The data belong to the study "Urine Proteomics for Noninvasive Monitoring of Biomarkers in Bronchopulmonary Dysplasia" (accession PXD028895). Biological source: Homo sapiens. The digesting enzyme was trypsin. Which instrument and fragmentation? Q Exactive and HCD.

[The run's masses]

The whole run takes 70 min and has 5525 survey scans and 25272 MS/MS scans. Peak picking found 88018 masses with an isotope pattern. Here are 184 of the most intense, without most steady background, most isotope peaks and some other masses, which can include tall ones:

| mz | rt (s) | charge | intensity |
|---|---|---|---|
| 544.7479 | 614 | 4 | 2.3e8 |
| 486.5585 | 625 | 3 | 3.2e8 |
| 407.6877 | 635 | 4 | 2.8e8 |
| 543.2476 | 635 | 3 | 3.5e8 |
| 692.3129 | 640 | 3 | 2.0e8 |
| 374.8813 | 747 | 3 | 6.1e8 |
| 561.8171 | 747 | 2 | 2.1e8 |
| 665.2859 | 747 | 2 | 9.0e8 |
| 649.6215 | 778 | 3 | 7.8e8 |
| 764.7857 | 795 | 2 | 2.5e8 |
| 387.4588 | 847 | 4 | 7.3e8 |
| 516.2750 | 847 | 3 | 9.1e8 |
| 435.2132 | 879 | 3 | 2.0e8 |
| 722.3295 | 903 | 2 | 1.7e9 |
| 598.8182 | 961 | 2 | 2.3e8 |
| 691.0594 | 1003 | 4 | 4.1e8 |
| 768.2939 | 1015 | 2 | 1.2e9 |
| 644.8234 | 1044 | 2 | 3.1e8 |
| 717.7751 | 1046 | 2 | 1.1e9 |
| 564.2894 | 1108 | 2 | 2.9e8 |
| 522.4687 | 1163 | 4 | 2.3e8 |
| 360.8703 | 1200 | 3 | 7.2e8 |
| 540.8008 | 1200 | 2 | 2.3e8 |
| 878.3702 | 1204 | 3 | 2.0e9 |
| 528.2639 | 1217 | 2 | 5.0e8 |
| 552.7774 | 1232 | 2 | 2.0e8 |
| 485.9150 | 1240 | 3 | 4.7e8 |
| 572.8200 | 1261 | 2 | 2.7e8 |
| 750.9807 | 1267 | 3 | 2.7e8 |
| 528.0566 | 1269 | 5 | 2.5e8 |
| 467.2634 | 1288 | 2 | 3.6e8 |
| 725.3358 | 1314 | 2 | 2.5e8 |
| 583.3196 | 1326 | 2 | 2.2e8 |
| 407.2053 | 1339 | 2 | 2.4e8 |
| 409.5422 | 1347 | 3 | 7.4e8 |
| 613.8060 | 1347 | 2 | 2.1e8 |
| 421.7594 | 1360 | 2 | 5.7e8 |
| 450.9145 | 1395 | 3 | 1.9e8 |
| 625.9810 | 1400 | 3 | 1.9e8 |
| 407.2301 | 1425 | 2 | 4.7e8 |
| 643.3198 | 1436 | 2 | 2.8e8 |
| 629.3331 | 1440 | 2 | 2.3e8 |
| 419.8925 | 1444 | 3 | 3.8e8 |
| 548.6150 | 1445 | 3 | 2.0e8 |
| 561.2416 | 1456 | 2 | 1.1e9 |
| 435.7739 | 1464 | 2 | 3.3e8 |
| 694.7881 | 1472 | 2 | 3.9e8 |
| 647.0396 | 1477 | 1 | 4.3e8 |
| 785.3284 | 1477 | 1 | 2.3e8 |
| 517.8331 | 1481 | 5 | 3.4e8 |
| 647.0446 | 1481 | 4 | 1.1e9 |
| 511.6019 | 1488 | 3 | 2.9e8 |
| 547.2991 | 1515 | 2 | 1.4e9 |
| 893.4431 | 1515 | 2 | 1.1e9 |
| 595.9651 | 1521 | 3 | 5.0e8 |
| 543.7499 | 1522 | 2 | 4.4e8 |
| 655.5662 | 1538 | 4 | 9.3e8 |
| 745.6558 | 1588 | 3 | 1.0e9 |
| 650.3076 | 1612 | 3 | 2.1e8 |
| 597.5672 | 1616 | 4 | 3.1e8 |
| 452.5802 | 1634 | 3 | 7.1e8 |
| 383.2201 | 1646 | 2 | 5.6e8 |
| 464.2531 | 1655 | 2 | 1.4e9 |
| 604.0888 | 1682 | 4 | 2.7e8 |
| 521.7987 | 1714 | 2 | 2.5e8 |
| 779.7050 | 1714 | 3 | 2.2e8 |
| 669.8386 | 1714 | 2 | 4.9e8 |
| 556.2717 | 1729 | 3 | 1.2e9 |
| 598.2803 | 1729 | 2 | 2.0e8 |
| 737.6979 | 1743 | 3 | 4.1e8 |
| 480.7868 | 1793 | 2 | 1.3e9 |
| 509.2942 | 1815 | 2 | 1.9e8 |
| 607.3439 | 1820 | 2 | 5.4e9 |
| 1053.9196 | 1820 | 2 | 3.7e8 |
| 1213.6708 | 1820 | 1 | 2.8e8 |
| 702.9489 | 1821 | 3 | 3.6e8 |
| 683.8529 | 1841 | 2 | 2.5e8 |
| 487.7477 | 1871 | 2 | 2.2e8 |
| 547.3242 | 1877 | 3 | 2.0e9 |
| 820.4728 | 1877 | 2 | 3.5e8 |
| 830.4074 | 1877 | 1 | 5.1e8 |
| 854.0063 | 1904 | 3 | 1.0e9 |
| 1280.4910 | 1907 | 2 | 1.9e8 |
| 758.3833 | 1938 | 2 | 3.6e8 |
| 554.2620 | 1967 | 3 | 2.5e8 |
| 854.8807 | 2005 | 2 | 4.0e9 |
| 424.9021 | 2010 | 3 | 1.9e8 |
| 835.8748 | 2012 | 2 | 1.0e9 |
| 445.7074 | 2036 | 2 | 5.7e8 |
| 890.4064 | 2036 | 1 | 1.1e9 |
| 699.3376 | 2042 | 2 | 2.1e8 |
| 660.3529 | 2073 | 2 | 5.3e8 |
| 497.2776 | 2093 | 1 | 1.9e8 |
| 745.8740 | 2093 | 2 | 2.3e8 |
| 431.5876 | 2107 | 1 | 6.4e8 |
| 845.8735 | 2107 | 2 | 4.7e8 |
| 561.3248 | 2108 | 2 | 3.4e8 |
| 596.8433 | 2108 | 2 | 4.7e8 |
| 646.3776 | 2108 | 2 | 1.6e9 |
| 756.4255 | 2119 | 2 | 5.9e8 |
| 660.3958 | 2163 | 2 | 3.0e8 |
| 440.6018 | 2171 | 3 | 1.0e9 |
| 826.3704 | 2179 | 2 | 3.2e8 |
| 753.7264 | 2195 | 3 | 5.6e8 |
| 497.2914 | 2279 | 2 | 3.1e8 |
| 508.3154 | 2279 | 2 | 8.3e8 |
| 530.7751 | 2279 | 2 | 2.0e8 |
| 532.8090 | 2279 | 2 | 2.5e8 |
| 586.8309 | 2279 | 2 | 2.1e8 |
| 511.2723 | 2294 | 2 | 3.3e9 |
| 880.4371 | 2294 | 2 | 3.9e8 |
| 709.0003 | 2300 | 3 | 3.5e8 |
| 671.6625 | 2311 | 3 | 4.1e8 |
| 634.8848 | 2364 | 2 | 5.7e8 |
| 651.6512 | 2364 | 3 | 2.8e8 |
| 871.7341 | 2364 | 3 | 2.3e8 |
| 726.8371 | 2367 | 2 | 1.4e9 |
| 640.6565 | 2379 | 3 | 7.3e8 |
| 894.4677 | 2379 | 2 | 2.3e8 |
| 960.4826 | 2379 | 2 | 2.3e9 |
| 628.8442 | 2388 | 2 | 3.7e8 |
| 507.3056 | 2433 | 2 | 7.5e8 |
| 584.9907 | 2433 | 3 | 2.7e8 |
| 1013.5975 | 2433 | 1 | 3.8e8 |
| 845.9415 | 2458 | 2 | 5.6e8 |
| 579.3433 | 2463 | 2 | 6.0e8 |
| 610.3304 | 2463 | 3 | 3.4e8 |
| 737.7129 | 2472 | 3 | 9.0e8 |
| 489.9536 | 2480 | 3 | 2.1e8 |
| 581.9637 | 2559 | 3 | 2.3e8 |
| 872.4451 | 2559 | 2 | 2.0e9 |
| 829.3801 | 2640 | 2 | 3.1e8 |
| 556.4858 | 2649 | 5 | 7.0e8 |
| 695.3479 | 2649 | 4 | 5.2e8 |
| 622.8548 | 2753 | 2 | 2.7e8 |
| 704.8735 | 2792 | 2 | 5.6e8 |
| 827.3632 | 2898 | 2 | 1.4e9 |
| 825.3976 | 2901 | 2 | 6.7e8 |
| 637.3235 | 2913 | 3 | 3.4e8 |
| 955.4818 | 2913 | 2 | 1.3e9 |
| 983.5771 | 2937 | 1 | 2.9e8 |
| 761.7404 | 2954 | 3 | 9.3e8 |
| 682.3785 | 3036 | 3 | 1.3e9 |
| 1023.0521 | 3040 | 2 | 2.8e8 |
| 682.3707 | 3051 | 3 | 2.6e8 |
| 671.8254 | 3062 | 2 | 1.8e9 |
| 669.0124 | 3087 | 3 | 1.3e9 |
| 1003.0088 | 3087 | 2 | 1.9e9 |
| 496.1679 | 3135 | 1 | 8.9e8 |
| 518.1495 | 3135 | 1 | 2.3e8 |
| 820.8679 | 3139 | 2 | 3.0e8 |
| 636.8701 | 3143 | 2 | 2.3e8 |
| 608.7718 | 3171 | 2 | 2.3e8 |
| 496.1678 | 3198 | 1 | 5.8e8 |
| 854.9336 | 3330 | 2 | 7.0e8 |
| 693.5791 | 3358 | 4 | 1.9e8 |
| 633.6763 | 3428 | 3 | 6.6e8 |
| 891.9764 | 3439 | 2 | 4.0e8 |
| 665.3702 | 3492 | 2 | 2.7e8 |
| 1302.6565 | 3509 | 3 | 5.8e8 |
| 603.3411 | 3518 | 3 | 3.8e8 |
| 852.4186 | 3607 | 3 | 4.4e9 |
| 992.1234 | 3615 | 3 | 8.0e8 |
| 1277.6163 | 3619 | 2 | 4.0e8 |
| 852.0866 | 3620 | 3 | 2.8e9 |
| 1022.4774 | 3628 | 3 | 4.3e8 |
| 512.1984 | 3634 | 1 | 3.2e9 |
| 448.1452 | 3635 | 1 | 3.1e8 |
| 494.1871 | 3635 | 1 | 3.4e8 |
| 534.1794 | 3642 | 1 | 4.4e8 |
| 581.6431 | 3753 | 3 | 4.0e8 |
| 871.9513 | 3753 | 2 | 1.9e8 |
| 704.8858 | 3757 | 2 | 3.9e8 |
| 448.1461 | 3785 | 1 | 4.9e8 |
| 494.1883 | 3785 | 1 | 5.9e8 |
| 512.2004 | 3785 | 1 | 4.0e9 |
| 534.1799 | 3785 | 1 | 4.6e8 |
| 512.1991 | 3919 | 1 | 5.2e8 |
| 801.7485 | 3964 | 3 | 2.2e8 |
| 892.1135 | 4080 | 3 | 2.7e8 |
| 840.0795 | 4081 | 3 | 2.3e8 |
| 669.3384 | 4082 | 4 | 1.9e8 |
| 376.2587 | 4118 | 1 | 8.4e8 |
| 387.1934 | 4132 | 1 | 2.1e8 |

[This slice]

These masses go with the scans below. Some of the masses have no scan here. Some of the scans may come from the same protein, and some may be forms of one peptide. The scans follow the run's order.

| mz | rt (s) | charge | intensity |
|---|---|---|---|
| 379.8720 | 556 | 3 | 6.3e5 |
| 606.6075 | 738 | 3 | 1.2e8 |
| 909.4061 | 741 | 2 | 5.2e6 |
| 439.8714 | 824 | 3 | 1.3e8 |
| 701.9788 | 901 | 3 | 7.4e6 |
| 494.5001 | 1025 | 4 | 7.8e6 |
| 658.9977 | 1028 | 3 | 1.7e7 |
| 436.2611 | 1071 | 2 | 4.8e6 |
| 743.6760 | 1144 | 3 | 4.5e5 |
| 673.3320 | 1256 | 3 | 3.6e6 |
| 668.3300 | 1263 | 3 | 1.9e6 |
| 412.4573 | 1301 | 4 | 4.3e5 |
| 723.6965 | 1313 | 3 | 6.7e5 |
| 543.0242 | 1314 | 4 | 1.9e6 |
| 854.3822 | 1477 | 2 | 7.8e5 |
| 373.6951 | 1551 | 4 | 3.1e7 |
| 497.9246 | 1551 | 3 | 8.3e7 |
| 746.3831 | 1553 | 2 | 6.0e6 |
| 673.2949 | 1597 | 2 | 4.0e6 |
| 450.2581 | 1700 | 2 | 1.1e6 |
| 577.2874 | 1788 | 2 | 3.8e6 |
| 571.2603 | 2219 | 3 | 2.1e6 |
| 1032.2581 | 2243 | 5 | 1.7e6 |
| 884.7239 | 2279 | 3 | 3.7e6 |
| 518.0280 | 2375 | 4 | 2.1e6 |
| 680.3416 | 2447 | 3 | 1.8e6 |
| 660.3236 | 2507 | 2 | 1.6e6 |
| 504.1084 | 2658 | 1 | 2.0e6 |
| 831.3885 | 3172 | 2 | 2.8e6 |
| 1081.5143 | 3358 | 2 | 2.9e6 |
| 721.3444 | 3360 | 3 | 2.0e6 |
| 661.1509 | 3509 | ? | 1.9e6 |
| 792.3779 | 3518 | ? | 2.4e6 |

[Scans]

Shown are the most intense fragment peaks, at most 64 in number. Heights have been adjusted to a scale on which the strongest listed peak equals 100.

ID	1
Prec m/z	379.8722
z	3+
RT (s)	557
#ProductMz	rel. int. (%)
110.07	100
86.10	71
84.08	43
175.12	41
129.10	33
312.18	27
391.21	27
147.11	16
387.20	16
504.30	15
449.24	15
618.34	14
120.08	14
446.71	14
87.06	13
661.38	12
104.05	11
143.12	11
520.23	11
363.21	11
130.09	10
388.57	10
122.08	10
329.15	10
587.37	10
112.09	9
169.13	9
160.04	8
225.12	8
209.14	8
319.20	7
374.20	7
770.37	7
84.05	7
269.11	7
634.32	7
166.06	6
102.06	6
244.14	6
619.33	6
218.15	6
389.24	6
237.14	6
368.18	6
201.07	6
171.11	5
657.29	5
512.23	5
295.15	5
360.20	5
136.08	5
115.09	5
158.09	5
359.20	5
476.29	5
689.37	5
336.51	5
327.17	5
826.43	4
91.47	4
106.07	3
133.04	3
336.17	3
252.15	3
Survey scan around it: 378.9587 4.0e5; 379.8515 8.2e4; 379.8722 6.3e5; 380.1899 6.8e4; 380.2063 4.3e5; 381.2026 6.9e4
Possible identities:
  RSFLNAHHR - 99%
From: Neuroendocrine secretory protein 55 (GNAS, O95467)
Peaks accounted for: 175.12 [y1] | 312.18 [y2] | 449.24 [y3] | 225.12 [y3++] | 634.32 [y5] | 244.14 [b2] | 391.21 [b3] | 504.30 [b4] | 618.34 [b5] | 689.37 [b6] | 826.43 [b7] | 158.09 [y1-NH3] | 295.15 [y2-NH3] | 363.21 [a3] | 661.38 [a6] | 86.10 [immonium L/I] | 87.06 [immonium N] | 110.07 [immonium H] | 112.09 [immonium R-NH3] | 120.08 [immonium F]

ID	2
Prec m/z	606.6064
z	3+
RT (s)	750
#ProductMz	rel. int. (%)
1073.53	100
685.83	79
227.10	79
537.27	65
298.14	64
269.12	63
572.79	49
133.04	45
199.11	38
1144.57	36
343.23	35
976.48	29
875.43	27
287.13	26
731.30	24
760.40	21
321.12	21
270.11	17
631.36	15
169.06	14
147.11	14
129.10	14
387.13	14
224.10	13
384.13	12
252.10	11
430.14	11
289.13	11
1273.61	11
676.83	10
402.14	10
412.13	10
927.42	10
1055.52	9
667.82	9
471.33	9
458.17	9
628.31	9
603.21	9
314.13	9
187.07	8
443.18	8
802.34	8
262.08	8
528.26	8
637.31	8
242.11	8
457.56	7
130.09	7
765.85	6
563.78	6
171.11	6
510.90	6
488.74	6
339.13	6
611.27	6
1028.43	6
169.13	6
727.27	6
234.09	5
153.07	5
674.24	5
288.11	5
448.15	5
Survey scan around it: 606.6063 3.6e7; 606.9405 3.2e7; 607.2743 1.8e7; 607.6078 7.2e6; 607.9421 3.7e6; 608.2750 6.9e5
Possible identities:
  EGTC[+57.0215]PEAPTDEC[+57.0215]KPVK - 99%
From: Serotransferrin (TF, P02787)
Peaks accounted for: 147.11 [y1] | 343.23 [y3] | 471.33 [y4] | 631.36 [y5] | 760.40 [y6] | 875.43 [y7] | 976.48 [y8] | 488.74 [y8++] | 1073.53 [y9] | 537.27 [y9++] | 1144.57 [y10] | 572.79 [y10++] | 1273.61 [y11] | 637.31 [y11++] | 685.83 [y12++] | 765.85 [y13++] | 510.90 [y13+++] | 187.07 [b2] | 448.15 [b4] | 674.24 [b6] | 129.10 [y1-H2O] | 130.09 [y1-NH3] | 1055.52 [y9-H2O] | 528.26 [y9-H2O++] | 563.78 [y10-H2O++] | 628.31 [y11-H2O++] | 676.83 [y12-H2O++] | 169.06 [b2-H2O] | 270.11 [b3-H2O] | 430.14 [b4-H2O] | 727.27 [b7-H2O] | 171.11 [internal PT-CO] | 199.11 [internal PT] | 227.10 [internal PE] | 234.09 [internal TC[+57.0215]-CO] | 262.08 [internal TC[+57.0215]] | 289.13 [internal C[+57.0215]K] | 298.14 [internal PEA] | 314.13 [internal PTD] | 387.13 [internal C[+57.0215]PE] | 443.18 [internal PTDE] | 458.17 [internal C[+57.0215]PEA] | 603.21 [internal PTDEC[+57.0215]] | 611.27 [internal PEAPTD] | 731.30 [internal PTDEC[+57.0215]K] | 133.04 [immonium C(cam)]

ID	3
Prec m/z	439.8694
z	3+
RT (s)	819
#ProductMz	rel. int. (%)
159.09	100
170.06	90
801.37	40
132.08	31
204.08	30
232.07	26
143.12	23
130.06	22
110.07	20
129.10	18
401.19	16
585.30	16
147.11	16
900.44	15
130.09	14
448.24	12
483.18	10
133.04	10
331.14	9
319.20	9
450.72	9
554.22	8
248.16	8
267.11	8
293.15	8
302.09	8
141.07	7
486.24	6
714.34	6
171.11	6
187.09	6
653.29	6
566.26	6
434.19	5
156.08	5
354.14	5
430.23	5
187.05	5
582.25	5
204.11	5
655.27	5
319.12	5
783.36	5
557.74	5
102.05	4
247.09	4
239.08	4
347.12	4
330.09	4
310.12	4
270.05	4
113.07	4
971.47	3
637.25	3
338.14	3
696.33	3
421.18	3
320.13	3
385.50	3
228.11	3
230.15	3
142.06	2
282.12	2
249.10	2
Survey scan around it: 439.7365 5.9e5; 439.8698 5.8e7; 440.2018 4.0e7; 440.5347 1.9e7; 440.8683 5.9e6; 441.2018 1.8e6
Possible identities:
  WC[+57.0215]AVSEHEATK - 99%
From: Serotransferrin (TF, P02787)
Peaks accounted for: 147.11 [y1] | 248.16 [y2] | 319.20 [y3] | 448.24 [y4] | 585.30 [y5] | 293.15 [y5++] | 714.34 [y6] | 801.37 [y7] | 401.19 [y7++] | 900.44 [y8] | 450.72 [y8++] | 971.47 [y9] | 486.24 [y9++] | 566.26 [y10++] | 347.12 [b2] | 129.10 [y1-H2O] | 130.09 [y1-NH3] | 230.15 [y2-H2O] | 430.23 [y4-H2O] | 696.33 [y6-H2O] | 783.36 [y7-H2O] | 557.74 [y10-NH3++] | 319.12 [a2] | 434.19 [precursor-NH3+++] | 143.12 [internal AV-CO] | 171.11 [internal AV] | 204.08 [internal C[+57.0215]A-CO] | 232.07 [internal C[+57.0215]A] | 249.10 [internal EH-H2O] | 267.11 [internal EH] | 320.13 [internal HEA-H2O] | 331.14 [internal C[+57.0215]AV] | 338.14 [internal HEA] | 354.14 [internal SEH] | 483.18 [internal SEHE] | 102.05 [immonium E] | 110.07 [immonium H] | 133.04 [immonium C(cam)] | 159.09 [immonium W]

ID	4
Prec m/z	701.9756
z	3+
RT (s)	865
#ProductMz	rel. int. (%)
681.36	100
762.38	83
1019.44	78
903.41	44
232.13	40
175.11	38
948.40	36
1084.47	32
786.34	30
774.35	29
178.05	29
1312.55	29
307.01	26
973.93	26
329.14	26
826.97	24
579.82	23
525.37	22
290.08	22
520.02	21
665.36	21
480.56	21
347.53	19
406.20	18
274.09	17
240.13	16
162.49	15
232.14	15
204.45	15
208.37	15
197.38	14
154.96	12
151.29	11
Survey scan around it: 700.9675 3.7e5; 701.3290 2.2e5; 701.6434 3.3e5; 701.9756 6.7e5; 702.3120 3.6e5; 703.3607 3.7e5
Possible identities: none found

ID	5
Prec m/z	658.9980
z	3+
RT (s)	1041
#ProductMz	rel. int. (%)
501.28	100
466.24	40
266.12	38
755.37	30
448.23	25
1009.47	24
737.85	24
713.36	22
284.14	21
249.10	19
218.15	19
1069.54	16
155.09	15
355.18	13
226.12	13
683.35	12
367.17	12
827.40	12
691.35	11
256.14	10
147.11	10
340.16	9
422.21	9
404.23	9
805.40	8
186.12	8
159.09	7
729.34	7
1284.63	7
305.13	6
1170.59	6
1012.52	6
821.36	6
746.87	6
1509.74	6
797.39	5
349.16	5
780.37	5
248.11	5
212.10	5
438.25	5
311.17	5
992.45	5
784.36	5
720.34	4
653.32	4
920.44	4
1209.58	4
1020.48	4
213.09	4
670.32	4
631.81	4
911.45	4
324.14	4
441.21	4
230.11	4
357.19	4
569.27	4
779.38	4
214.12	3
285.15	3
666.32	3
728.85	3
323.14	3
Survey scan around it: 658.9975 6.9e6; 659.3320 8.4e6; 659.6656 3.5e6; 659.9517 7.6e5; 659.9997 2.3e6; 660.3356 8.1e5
Possible identities:
  HQTVPQNTGGKNPDPWAK - 99%
From: Serotransferrin (TF, P02787)
Peaks accounted for: 147.11 [y1] | 218.15 [y2] | 404.23 [y3] | 501.28 [y4] | 713.36 [y6] | 357.19 [y6++] | 827.40 [y7] | 1012.52 [y9] | 1069.54 [y10] | 1170.59 [y11] | 1284.63 [y12] | 1509.74 [y14] | 755.37 [y14++] | 266.12 [b2] | 367.17 [b3] | 466.24 [b4] | 691.35 [b6] | 805.40 [b7] | 1020.48 [b10] | 631.81 [b12++] | 737.85 [b14++] | 746.87 [y14-NH3++] | 248.11 [b2-H2O] | 249.10 [b2-NH3] | 349.16 [b3-H2O] | 448.23 [b4-H2O] | 728.85 [b14-H2O++] | 729.34 [b14-NH3++] | 438.25 [a4] | 653.32 [precursor-NH3+++] | 186.12 [internal GK] | 212.10 [internal NP] | 213.09 [internal PD] | 226.12 [internal PQ] | 230.11 [internal QT] | 256.14 [internal PW-CO] | 284.14 [internal PW] | 340.16 [internal PQN] | 355.18 [internal PWA] | 441.21 [internal PQNT] | 159.09 [immonium W]

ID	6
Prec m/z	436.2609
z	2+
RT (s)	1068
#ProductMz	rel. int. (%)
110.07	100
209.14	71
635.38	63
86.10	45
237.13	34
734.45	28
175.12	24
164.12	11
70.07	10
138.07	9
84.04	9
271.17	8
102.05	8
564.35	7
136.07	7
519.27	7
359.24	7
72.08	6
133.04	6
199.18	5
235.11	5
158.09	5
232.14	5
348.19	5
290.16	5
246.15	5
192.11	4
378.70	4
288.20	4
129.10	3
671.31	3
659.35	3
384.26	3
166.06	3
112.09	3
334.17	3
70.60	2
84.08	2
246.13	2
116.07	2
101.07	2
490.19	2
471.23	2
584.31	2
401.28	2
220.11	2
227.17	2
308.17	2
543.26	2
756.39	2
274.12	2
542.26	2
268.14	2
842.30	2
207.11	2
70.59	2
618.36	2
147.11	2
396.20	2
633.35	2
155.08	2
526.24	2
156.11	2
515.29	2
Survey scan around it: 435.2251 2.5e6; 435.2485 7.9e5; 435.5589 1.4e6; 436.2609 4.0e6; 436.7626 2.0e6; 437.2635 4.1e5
Possible identities:
  HVAYIIR - 99%
From: Lipocalin-1 (LCN1, P31025) (or a close relative)
Peaks accounted for: 175.12 [y1] | 288.20 [y2] | 401.28 [y3] | 564.35 [y4] | 635.38 [y5] | 734.45 [y6] | 237.13 [b2] | 308.17 [b3] | 471.23 [b4] | 158.09 [y1-NH3] | 271.17 [y2-NH3] | 384.26 [y3-NH3] | 618.36 [y5-NH3] | 290.16 [b3-H2O] | 209.14 [a2] | 199.18 [internal II-CO] | 207.11 [internal AY-CO] | 227.17 [internal II] | 235.11 [internal AY] | 334.17 [internal VAY] | 348.19 [internal AYI] | 72.08 [immonium V] | 86.10 [immonium L/I] | 110.07 [immonium H] | 112.09 [immonium R-NH3] | 136.07 [immonium Y]
Apparently also in the isolation window: QRQEELC[+57.0215]LAR, charge 3, m/z 434.89; its peaks: 246.15 [y2] | 359.24 [y3] | 519.27 [y4] | 542.26 [b4] | 671.31 [b5]

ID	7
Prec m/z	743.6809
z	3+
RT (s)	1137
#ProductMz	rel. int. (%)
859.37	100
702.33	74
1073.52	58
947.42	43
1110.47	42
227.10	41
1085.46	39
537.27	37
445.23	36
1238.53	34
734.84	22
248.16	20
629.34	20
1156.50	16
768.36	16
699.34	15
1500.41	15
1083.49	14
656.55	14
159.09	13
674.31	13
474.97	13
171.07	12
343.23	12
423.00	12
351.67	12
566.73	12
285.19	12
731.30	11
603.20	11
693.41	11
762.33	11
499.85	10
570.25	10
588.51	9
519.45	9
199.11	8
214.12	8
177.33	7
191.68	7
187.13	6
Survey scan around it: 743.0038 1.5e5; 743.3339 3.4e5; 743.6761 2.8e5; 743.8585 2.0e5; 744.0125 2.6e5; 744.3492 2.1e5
Possible identities:
  NLREGT[+27.9949]C[+57.0215]PEAPTDEC[+57.0215]KPVK - 15%
  [+27.9949]-NLREGTC[+57.0215]PEAPTDEC[+57.0215]KPVK - 10%
  another sequence or form - 75%
Same sequence; the site is what is uncertain.
From: Serotransferrin (TF, P02787), if the peptide is right
Peaks accounted for (top candidate): 343.23 [y3] | 1073.52 [y9] | 537.27 [y9++] | 699.34 [b6] | 859.37 [b7] | 1085.46 [b9] | 1156.50 [b10] | 570.25 [b10-NH3++] | 603.20 [internal PTDEC[+57.0215]] | 731.30 [internal PTDEC[+57.0215]K]

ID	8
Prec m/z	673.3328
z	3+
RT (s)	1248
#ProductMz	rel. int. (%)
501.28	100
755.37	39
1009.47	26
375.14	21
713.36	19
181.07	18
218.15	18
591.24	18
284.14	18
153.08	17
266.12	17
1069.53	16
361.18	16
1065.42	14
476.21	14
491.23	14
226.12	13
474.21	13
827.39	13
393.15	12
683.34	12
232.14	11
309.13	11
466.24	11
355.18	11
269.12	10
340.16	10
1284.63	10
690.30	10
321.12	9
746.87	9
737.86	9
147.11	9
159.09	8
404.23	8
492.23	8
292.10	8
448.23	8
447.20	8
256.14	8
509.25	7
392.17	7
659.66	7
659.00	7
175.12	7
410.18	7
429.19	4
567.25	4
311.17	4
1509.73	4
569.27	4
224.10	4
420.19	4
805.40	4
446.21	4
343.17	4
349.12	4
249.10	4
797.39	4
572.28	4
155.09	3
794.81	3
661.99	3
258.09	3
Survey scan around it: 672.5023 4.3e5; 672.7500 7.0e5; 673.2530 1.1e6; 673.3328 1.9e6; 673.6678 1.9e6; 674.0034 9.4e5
Relative to scan 5, this peptide measures about 43.00 Da heavier. Recurring here: scan 5's y3, y4, y6, y7, y10, y12, y14 and y14++. Shifted by that mass: that scan's b2 to 309.13, b3 to 410.18, b4 to 509.25.
Possible identities:
  [+43.0058]-HQTVPQNTGGKNPDPWAK - 90%
From: Serotransferrin (TF, P02787)
Peaks accounted for: 147.11 [y1] | 218.15 [y2] | 404.23 [y3] | 501.28 [y4] | 713.36 [y6] | 827.39 [y7] | 1069.53 [y10] | 1284.63 [y12] | 1509.73 [y14] | 755.37 [y14++] | 181.07 [b1] | 309.13 [b2] | 410.18 [b3] | 509.25 [b4] | 292.10 [b2-NH3] | 392.17 [b3-H2O] | 393.15 [b3-NH3] | 491.23 [b4-H2O] | 153.08 [a1] | 226.12 [internal PQ] | 256.14 [internal PW-CO] | 284.14 [internal PW] | 340.16 [internal PQN] | 355.18 [internal PWA] | 567.25 [internal PDPWA] | 159.09 [immonium W]

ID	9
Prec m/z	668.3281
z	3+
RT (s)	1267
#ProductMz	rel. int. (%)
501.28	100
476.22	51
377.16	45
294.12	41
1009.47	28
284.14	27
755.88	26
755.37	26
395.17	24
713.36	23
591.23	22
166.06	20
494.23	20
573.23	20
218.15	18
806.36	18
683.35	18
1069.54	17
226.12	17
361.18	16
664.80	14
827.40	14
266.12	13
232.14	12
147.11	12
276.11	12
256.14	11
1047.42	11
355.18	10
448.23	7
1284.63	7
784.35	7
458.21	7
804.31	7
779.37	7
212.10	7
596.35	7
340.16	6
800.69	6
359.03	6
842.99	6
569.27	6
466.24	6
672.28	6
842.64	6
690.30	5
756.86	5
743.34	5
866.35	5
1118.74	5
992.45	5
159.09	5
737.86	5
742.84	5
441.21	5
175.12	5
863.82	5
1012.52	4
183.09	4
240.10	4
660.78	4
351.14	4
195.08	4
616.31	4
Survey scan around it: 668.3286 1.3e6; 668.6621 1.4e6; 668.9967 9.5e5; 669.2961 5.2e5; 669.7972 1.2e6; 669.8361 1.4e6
Against scan 5, the neutral mass is about 27.99 Da heavier. The peaks in common include that scan's y2, y4, y6, y7, y9, y10, y12 and y14++. Moved by the same mass: that scan's b2 to 294.12, b3 to 395.17, b4 to 494.23.
Possible identities:
  [+27.9949]-HQTVPQNTGGKNPDPWAK - 90%
From: Serotransferrin (TF, P02787)
Peaks accounted for: 147.11 [y1] | 218.15 [y2] | 501.28 [y4] | 616.31 [y5] | 713.36 [y6] | 827.40 [y7] | 1012.52 [y9] | 1069.54 [y10] | 1284.63 [y12] | 755.37 [y14++] | 166.06 [b1] | 294.12 [b2] | 395.17 [b3] | 494.23 [b4] | 276.11 [b2-H2O] | 377.16 [b3-H2O] | 476.22 [b4-H2O] | 742.84 [b14-H2O++] | 743.34 [b14-NH3++] | 266.12 [a2] | 212.10 [internal NP] | 226.12 [internal PQ] | 256.14 [internal PW-CO] | 284.14 [internal PW] | 340.16 [internal PQN] | 355.18 [internal PWA] | 159.09 [immonium W] | 755.88 [y14++ iso1]

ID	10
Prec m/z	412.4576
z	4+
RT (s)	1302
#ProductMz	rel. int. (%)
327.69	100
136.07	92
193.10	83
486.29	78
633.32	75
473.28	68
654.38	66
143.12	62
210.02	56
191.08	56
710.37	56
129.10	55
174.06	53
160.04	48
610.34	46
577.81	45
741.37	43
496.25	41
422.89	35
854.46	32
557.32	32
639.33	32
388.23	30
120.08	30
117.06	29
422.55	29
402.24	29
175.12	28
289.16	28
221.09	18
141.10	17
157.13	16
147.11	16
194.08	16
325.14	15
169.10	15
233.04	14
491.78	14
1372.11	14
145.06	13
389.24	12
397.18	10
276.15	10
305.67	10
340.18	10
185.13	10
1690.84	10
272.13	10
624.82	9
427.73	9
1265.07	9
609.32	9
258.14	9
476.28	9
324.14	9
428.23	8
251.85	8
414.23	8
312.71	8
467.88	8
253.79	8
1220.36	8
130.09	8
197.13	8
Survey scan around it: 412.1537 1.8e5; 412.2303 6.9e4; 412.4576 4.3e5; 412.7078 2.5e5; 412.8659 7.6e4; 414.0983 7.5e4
Possible identities:
  GSGYQGDKIMHAINR - 99%
From: Dipeptidyl peptidase 4 (DPP4, P27487)
Peaks accounted for: 175.12 [y1] | 289.16 [y2] | 402.24 [y3] | 473.28 [y4] | 610.34 [y5] | 305.67 [y5++] | 741.37 [y6] | 854.46 [y7] | 427.73 [y7++] | 491.78 [y8++] | 577.81 [y10++] | 428.23 [y11+++] | 145.06 [b2] | 397.18 [b8++] | 272.13 [y2-NH3] | 633.32 [y11-NH3++] | 117.06 [a2] | 414.23 [internal GDKI] | 136.07 [immonium Y]

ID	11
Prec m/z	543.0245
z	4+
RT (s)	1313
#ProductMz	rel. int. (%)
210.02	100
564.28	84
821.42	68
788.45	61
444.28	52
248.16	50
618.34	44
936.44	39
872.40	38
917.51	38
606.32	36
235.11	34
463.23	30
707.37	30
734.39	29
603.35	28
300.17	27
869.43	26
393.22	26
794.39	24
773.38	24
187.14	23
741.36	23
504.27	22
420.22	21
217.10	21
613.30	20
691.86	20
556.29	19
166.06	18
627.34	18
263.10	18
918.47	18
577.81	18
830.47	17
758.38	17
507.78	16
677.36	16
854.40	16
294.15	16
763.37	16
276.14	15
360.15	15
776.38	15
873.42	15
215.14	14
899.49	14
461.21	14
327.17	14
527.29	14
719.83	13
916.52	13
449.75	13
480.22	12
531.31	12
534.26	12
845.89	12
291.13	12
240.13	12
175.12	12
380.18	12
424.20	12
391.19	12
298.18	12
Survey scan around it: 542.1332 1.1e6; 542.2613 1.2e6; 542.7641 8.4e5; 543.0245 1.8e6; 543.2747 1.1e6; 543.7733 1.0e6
Possible identities:
  [+27.9949]-HKVYAC[+57.0215]EVTHQGLSSPVTK - 85%
  another sequence or form - 15%
From: Immunoglobulin kappa light chain (P0DOX7) (or a close relative)
Peaks accounted for: 248.16 [y2] | 444.28 [y4] | 531.31 [y5] | 618.34 [y6] | 788.45 [y8] | 916.52 [y9] | 527.29 [y10++] | 577.81 [y11++] | 627.34 [y12++] | 691.86 [y13++] | 166.06 [b1] | 294.15 [b2] | 393.22 [b3] | 556.29 [b4] | 461.21 [b11+++] | 719.83 [b12++] | 480.22 [b12+++] | 776.38 [b13++] | 899.49 [y9-NH3] | 449.75 [y9-H2O++] | 763.37 [y14-NH3++] | 276.14 [b2-H2O] | 854.40 [b15-H2O++] | 298.18 [internal PVT]

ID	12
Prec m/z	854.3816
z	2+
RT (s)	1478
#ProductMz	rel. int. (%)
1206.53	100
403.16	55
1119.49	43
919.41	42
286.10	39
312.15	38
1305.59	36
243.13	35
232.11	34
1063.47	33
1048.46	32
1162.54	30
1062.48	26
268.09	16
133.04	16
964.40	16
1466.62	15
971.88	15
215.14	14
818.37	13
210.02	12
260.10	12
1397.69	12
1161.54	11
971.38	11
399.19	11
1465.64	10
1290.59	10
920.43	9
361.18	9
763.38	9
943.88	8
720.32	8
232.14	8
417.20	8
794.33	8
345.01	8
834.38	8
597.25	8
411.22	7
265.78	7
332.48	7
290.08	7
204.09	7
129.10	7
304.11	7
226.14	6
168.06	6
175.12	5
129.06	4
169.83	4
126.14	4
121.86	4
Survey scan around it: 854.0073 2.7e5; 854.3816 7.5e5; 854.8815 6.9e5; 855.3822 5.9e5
Possible identities:
  IEC[+57.0215]VSAETTED[-18.0106]C[+57.0215]IAK - 60%
  IEC[+57.0215]VSAETT[-18.0106]EDC[+57.0215]IAK - 20%
  IEC[+57.0215]VSAETTE[-18.0106]DC[+57.0215]IAK - 10%
Same sequence; the site is what is uncertain.
From: Serotransferrin (TF, P02787)
Peaks accounted for (top candidate): 818.37 [y7] | 919.41 [y8] | 1048.46 [y9] | 1119.49 [y10] | 1206.53 [y11] | 1305.59 [y12] | 1465.64 [y13] | 243.13 [b2] | 403.16 [b3] | 129.10 [y1-H2O] | 215.14 [a2] | 232.11 [internal C[+57.0215]V-CO] | 260.10 [internal C[+57.0215]V] | 290.08 [internal EC[+57.0215]] | 133.04 [immonium C(cam)]

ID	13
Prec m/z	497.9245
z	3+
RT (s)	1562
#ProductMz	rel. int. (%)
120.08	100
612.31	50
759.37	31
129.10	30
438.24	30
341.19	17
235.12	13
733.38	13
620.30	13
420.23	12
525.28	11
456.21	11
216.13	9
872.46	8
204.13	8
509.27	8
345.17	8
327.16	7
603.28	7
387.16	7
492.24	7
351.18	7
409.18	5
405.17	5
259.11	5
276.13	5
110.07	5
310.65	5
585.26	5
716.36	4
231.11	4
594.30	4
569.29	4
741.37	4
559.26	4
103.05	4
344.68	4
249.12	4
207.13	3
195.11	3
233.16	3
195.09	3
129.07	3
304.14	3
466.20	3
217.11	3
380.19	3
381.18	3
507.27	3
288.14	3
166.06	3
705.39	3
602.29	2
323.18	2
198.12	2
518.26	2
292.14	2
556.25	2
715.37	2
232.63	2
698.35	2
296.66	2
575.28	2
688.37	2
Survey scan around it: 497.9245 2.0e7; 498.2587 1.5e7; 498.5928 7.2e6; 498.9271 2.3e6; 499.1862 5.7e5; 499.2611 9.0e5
Possible identities:
  SKEFQLFSSPHGK - 99%
From: Serotransferrin (TF, P02787)
Peaks accounted for: 204.13 [y2] | 341.19 [y3] | 438.24 [y4] | 525.28 [y5] | 612.31 [y6] | 759.37 [y7] | 380.19 [y7++] | 872.46 [y8] | 216.13 [b2] | 345.17 [b3] | 492.24 [b4] | 620.30 [b5] | 310.65 [b5++] | 733.38 [b6] | 129.10 [y1-H2O] | 323.18 [y3-H2O] | 420.23 [y4-H2O] | 507.27 [y5-H2O] | 594.30 [y6-H2O] | 741.37 [y7-H2O] | 198.12 [b2-H2O] | 327.16 [b3-H2O] | 602.29 [b5-H2O] | 603.28 [b5-NH3] | 715.37 [b6-H2O] | 716.36 [b6-NH3] | 705.39 [a6] | 195.09 [internal HG] | 235.12 [internal PH] | 276.13 [internal FQ] | 292.14 [internal PHG] | 387.16 [internal EFQ-H2O] | 405.17 [internal EFQ] | 409.18 [internal SSPH] | 518.26 [internal EFQL] | 110.07 [immonium H] | 120.08 [immonium F]

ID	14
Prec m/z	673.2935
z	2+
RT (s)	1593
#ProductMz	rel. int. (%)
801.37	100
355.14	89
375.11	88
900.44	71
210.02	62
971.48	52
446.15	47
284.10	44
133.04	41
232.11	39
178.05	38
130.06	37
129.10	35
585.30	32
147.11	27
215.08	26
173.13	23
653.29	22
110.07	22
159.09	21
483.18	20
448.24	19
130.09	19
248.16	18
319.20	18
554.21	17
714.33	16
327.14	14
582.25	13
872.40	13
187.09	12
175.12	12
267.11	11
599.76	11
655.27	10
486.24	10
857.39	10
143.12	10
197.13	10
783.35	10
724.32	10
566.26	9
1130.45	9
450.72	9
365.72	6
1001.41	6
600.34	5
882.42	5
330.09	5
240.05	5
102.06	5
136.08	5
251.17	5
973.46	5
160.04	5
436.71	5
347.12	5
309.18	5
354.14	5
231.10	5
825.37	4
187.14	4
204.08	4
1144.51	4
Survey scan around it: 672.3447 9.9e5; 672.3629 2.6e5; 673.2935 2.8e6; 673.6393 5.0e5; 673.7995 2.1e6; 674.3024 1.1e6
Compared with scan 3, this peptide measures about 27.99 Da heavier. Shared peaks include scan 3's y5, y6, y7, y8, y8++, y9, y9++ and y10++. Shifted by that mass: scan 3's b2 to 375.11.
Possible identities:
  [+27.9949]-WC[+57.0215]AVSEHEATK - 90%
From: Serotransferrin (TF, P02787)
Peaks accounted for: 147.11 [y1] | 248.16 [y2] | 319.20 [y3] | 448.24 [y4] | 585.30 [y5] | 714.33 [y6] | 801.37 [y7] | 900.44 [y8] | 450.72 [y8++] | 971.48 [y9] | 486.24 [y9++] | 566.26 [y10++] | 215.08 [b1] | 375.11 [b2] | 446.15 [b3] | 129.10 [y1-H2O] | 130.09 [y1-NH3] | 783.35 [y7-H2O] | 882.42 [y8-H2O] | 187.09 [a1] | 347.12 [a2] | 267.11 [internal EH] | 354.14 [internal SEH] | 483.18 [internal SEHE] | 102.06 [immonium E] | 110.07 [immonium H] | 133.04 [immonium C(cam)] | 159.09 [immonium W]

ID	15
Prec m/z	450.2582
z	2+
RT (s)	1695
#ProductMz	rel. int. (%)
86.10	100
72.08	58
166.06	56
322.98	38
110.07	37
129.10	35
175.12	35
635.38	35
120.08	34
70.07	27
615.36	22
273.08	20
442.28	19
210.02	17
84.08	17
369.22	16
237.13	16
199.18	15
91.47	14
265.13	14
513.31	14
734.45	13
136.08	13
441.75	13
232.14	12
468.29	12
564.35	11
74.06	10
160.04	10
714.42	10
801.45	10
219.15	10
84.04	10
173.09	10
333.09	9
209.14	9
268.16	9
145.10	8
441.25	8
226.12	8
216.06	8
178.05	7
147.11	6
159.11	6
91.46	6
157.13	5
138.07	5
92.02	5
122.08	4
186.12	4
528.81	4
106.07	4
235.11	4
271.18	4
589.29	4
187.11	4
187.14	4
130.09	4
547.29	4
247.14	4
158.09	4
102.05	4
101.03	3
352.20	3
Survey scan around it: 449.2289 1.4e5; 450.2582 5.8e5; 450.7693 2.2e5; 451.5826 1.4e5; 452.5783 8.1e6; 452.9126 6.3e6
Against scan 6, this peptide measures about 27.99 Da heavier. The peaks in common include that scan's y1, y4, y5 and y6. Moved by the same mass: scan 6's b2 to 265.13.
Possible identities:
  [+27.9949]-HVAYIIR - 85%
  another sequence or form - 15%
From: Lipocalin-1 (LCN1, P31025) (or a close relative)
Peaks accounted for: 175.12 [y1] | 564.35 [y4] | 635.38 [y5] | 734.45 [y6] | 166.06 [b1] | 265.13 [b2] | 158.09 [y1-NH3] | 271.18 [y2-NH3] | 138.07 [a1] | 237.13 [a2] | 441.25 [precursor-H2O++] | 235.11 [internal AY] | 72.08 [immonium V] | 86.10 [immonium L/I] | 110.07 [immonium H] | 136.08 [immonium Y]

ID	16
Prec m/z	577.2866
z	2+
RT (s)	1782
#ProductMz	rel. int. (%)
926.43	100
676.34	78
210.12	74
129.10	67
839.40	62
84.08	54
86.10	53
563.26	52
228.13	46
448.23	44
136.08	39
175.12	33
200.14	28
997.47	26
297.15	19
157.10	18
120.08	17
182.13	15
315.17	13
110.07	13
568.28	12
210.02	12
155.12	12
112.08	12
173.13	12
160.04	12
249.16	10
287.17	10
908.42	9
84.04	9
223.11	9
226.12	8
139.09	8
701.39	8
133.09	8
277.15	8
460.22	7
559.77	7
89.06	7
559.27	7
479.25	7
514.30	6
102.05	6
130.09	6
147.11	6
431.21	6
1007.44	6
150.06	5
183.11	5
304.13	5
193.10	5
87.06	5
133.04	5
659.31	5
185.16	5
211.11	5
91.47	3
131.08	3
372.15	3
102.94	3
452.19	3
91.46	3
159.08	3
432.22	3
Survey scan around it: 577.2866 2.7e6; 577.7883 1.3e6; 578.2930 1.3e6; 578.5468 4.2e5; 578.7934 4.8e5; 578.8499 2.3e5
Possible identities:
  [+27.9949]-KASYLDC[+57.0215]IR - 55%
  K[+27.9949]ASYLDC[+57.0215]IR - 30%
Same sequence; the site is what is uncertain.
From: Serotransferrin (TF, P02787)
Peaks accounted for (top candidate): 175.12 [y1] | 448.23 [y3] | 563.26 [y4] | 676.34 [y5] | 839.40 [y6] | 926.43 [y7] | 997.47 [y8] | 157.10 [b1] | 228.13 [b2] | 315.17 [b3] | 431.21 [y3-NH3] | 659.31 [y5-NH3] | 908.42 [y7-H2O] | 210.12 [b2-H2O] | 211.11 [b2-NH3] | 297.15 [b3-H2O] | 460.22 [b4-H2O] | 129.10 [a1] | 200.14 [a2] | 287.17 [a3] | 568.28 [precursor-H2O++] | 131.08 [internal AS-CO] | 159.08 [internal AS] | 249.16 [internal YL-CO] | 277.15 [internal YL] | 84.08 [immonium K-NH3] | 86.10 [immonium L/I] | 133.04 [immonium C(cam)] | 136.08 [immonium Y]

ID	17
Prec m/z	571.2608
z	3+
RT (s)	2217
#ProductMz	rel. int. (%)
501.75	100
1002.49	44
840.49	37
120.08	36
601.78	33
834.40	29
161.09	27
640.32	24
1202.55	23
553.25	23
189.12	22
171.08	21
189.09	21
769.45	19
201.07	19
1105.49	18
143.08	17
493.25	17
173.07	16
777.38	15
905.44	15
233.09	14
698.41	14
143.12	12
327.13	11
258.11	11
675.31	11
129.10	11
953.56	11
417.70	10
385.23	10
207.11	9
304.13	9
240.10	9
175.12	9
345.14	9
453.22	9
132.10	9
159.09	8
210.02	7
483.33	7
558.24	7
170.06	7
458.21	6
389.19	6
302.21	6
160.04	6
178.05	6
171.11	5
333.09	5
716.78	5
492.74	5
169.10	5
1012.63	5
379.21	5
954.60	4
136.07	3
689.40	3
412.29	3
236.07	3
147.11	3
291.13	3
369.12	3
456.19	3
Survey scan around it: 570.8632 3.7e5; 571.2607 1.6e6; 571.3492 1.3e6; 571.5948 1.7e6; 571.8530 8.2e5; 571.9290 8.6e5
Possible identities:
  STSSFPCPAGHFNGFR - 99%
From: Galectin-3-binding protein (LGALS3BP, Q08380)
Peaks accounted for: 175.12 [y1] | 379.21 [y3] | 493.25 [y4] | 640.32 [y5] | 777.38 [y6] | 389.19 [y6++] | 834.40 [y7] | 417.70 [y7++] | 905.44 [y8] | 453.22 [y8++] | 1002.49 [y9] | 501.75 [y9++] | 1105.49 [y10] | 553.25 [y10++] | 1202.55 [y11] | 601.78 [y11++] | 675.31 [y12++] | 189.09 [b2] | 171.08 [b2-H2O] | 258.11 [b3-H2O] | 345.14 [b4-H2O] | 161.09 [a2] | 169.10 [internal PA] | 173.07 [internal PC-CO] | 201.07 [internal PC] | 120.08 [immonium F]

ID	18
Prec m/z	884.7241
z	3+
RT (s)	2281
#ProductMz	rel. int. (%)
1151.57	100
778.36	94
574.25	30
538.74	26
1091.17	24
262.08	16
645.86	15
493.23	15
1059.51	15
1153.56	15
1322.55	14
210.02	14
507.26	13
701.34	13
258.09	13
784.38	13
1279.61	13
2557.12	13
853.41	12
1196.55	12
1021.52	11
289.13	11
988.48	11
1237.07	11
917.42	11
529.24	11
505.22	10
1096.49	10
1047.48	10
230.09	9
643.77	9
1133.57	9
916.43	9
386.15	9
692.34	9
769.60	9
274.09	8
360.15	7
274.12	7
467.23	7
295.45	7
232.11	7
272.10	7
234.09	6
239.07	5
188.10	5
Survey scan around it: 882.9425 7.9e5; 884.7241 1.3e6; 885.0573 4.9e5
Possible identities: no confident match

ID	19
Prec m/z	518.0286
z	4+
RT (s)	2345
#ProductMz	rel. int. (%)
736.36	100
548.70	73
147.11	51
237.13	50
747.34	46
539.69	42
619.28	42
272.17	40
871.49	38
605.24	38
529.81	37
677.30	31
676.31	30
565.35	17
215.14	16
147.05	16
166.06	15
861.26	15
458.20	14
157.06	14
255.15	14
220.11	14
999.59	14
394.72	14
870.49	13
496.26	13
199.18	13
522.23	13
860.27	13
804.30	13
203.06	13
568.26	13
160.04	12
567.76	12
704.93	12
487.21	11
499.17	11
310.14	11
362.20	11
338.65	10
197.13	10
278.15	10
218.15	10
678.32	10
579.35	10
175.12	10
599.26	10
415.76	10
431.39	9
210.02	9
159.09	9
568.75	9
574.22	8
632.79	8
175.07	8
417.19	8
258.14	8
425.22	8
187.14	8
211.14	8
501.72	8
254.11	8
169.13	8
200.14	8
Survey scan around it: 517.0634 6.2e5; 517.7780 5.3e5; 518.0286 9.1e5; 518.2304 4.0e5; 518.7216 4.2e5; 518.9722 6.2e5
Possible identities:
  SKKYPLLLDVYAGPC[+57.0215]SQK at M+2 - 99%
From: Dipeptidyl peptidase 4 (DPP4, P27487)
Peaks accounted for: 147.11 [y1] | 362.20 [y3] | 522.23 [y4] | 619.28 [y5] | 310.14 [y5++] | 676.31 [y6] | 338.65 [y6++] | 747.34 [y7] | 415.76 [b7++] | 529.81 [b9++] | 579.35 [b10++] | 258.14 [y2-NH3] | 677.30 [y6 iso1]

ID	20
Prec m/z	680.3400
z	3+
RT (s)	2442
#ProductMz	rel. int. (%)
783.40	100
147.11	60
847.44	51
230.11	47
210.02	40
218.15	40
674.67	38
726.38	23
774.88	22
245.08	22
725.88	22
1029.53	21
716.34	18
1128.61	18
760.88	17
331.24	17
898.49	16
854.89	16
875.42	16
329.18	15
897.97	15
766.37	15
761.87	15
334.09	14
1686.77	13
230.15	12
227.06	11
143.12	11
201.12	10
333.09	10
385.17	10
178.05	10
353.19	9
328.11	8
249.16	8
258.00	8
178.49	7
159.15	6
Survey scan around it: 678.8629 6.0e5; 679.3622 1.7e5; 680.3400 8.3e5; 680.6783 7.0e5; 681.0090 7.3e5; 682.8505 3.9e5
Possible identities:
  [+27.9949]-SETKDLLFRDDTVC[+57.0215]LAK - 70%
  S[+27.9949]ETKDLLFRDDTVC[+57.0215]LAK - 15%
  another sequence or form - 15%
Same sequence; the site is what is uncertain.
From: Serotransferrin (TF, P02787)
Peaks accounted for (top candidate): 147.11 [y1] | 218.15 [y2] | 725.88 [y12++] | 783.40 [y13++] | 847.44 [y14++] | 897.97 [y15++] | 245.08 [b2] | 774.88 [b13++] | 854.89 [b14++] | 201.12 [y2-NH3] | 227.06 [b2-H2O] | 328.11 [b3-H2O] | 716.34 [b12-H2O++] | 674.67 [precursor-NH3+++] | 230.15 [internal TK] | 726.38 [y12++ iso1]

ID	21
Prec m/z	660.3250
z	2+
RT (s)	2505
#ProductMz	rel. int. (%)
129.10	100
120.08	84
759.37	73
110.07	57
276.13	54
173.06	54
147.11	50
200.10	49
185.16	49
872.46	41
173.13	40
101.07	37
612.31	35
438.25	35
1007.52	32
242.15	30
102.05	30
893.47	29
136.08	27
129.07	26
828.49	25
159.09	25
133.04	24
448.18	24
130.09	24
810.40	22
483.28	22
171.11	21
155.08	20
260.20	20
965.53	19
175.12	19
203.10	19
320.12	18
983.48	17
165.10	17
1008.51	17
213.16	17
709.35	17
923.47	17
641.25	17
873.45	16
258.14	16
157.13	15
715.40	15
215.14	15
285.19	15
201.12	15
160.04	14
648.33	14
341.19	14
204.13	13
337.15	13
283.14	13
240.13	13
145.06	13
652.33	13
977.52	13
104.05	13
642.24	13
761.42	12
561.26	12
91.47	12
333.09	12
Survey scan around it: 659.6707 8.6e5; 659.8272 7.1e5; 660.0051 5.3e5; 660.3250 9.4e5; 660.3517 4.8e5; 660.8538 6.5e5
Against scan 13, this peptide measures about 172.12 Da lighter. The peaks in common include scan 13's y2, y3, y4, y6, y7 and y8. Moved by the same mass: scan 13's b3 to 173.06 (b1 here), b4 to 320.12 (b2 here), b5 to 448.18 (b3 here), b6 to 561.26 (b4 here).
Possible identities:
  [+43.0058]-EFQLFSSPHGK - 90%
From: Serotransferrin (TF, P02787)
Peaks accounted for: 147.11 [y1] | 204.13 [y2] | 341.19 [y3] | 438.25 [y4] | 612.31 [y6] | 759.37 [y7] | 872.46 [y8] | 173.06 [b1] | 320.12 [b2] | 448.18 [b3] | 561.26 [b4] | 129.10 [y1-H2O] | 130.09 [y1-NH3] | 983.48 [y9-NH3] | 145.06 [a1] | 101.07 [immonium Q] | 102.05 [immonium E] | 110.07 [immonium H] | 120.08 [immonium F]

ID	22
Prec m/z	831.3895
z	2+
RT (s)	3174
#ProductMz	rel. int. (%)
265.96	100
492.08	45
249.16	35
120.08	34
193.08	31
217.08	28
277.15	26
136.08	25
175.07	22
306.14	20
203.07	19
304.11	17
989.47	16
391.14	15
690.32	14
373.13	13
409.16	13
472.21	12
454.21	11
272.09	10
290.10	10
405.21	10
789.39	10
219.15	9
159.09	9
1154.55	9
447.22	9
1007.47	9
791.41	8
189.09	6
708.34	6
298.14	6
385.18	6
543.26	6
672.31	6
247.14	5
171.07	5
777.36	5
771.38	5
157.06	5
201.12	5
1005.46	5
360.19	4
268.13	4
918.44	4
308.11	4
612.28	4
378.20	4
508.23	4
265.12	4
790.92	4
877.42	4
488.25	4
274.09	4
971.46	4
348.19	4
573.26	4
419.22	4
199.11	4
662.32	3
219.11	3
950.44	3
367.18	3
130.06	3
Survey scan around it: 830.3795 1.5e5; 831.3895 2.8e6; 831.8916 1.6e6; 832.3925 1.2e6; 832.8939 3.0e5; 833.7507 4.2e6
Possible identities:
  IYTSPTWSAFVTDSS - 99%
From: Galectin-3-binding protein (LGALS3BP, Q08380)
Peaks accounted for: 193.08 [y2] | 308.11 [y3] | 409.16 [y4] | 508.23 [y5] | 277.15 [b2] | 378.20 [b3] | 1007.47 [b9] | 1154.55 [b10] | 175.07 [y2-H2O] | 290.10 [y3-H2O] | 391.14 [y4-H2O] | 360.19 [b3-H2O] | 447.22 [b4-H2O] | 918.44 [b8-H2O] | 989.47 [b9-H2O] | 249.16 [a2] | 304.11 [internal TDS] | 306.14 [internal SAF] | 348.19 [internal FVT] | 367.18 [internal PTW-H2O] | 385.18 [internal PTW] | 405.21 [internal SAFV] | 419.22 [internal AFVT] | 472.21 [internal SPTW] | 543.26 [internal PTWSA] | 690.32 [internal PTWSAF] | 120.08 [immonium F] | 136.08 [immonium Y] | 159.09 [immonium W]

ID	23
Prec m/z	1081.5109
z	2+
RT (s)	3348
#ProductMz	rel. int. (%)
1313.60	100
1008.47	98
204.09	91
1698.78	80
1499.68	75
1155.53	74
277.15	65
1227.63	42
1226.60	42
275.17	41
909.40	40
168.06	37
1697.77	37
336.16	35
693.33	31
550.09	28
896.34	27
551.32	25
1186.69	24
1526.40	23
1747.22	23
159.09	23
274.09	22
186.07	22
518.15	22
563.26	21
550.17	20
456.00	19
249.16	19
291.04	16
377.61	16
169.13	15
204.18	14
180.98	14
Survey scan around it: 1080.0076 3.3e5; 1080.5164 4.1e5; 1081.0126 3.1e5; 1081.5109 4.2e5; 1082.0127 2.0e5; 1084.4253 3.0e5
Relative to scan 22, this peptide measures about 500.24 Da heavier. Recurring here: scan 22's b2. Moved by the same mass: that scan's y2 to 693.33 (y6 here), y4 to 909.40 (y8 here), y5 to 1008.47 (y9 here).
Possible identities:
  IYTSPTWSAFVTDSSWSAR - 99%
From: Galectin-3-binding protein (LGALS3BP, Q08380)
Peaks accounted for: 693.33 [y6] | 909.40 [y8] | 1008.47 [y9] | 1155.53 [y10] | 1313.60 [y12] | 1499.68 [y13] | 1697.77 [y15] | 277.15 [b2] | 249.16 [a2] | 159.09 [immonium W]

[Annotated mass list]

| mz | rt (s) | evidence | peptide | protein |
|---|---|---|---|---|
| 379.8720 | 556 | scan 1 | RSFLNAHHR | GNAS |
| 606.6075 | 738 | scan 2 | EGTC[+57.0215]PEAPTDEC[+57.0215]KPVK | TF |
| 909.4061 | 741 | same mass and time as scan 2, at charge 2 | EGTC[+57.0215]PEAPTDEC[+57.0215]KPVK | TF |
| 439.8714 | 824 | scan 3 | WC[+57.0215]AVSEHEATK | TF |
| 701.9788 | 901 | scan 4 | unlabelled | - |
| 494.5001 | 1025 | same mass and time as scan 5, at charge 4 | HQTVPQNTGGKNPDPWAK | TF |
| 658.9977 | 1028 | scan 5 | HQTVPQNTGGKNPDPWAK | TF |
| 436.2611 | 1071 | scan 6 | HVAYIIR | LCN1 (or a close relative) |
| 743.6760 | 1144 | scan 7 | NLREGT[+27.9949]C[+57.0215]PEAPTDEC[+57.0215]KPVK (only a guess) | TF, if the peptide is right |
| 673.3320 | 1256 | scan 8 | [+43.0058]-HQTVPQNTGGKNPDPWAK | TF |
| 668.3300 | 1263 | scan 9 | [+27.9949]-HQTVPQNTGGKNPDPWAK | TF |
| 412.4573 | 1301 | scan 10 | GSGYQGDKIMHAINR | DPP4 |
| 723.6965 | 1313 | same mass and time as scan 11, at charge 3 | [+27.9949]-HKVYAC[+57.0215]EVTHQGLSSPVTK | Immunoglobulin kappa light chain (P0DOX7) (or a close relative) |
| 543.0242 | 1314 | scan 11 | [+27.9949]-HKVYAC[+57.0215]EVTHQGLSSPVTK | Immunoglobulin kappa light chain (P0DOX7) (or a close relative) |
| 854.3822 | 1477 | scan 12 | IEC[+57.0215]VSAETTED[-18.0106]C[+57.0215]IAK (site uncertain) | TF |
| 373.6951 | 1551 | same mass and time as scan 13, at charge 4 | SKEFQLFSSPHGK | TF |
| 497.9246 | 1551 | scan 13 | SKEFQLFSSPHGK | TF |
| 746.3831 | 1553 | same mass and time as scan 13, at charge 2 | SKEFQLFSSPHGK | TF |
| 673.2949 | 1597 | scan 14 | [+27.9949]-WC[+57.0215]AVSEHEATK | TF |
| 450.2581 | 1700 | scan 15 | [+27.9949]-HVAYIIR | LCN1 (or a close relative) |
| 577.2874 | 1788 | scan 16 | [+27.9949]-KASYLDC[+57.0215]IR (site uncertain) | TF |
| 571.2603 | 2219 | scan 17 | STSSFPCPAGHFNGFR | LGALS3BP |
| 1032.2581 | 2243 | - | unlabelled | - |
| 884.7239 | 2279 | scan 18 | unlabelled | - |
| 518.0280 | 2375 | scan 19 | SKKYPLLLDVYAGPC[+57.0215]SQK at M+2 | DPP4 |
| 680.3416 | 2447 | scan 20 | [+27.9949]-SETKDLLFRDDTVC[+57.0215]LAK (site uncertain) | TF |
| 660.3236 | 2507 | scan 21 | [+43.0058]-EFQLFSSPHGK | TF |
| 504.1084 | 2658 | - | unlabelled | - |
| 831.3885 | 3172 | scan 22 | IYTSPTWSAFVTDSS | LGALS3BP |
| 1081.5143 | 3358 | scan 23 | IYTSPTWSAFVTDSSWSAR | LGALS3BP |
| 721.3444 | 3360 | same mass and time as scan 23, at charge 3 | IYTSPTWSAFVTDSSWSAR | LGALS3BP |
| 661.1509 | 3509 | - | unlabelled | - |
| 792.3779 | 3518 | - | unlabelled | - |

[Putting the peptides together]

- Scans 2, 3, 5, 8, 9, 12, 13, 14, 16, 20 and 21: 8 peptides of Serotransferrin (TF, P02787). These scans cover residues 27-37, 61-69, 298-310, 347-362, 385-399, 554-571 and 643-659 of its 698 residues. Scan 7 may belong here too.
- Scans 10 and 19: 2 peptides of Dipeptidyl peptidase 4 (DPP4, P27487). These scans cover residues 537-554 and 582-596 of its 766 residues.
- Scans 17, 22 and 23: 3 peptides of Galectin-3-binding protein (LGALS3BP, Q08380). These scans cover residues 408-426 and 555-570 of its 585 residues.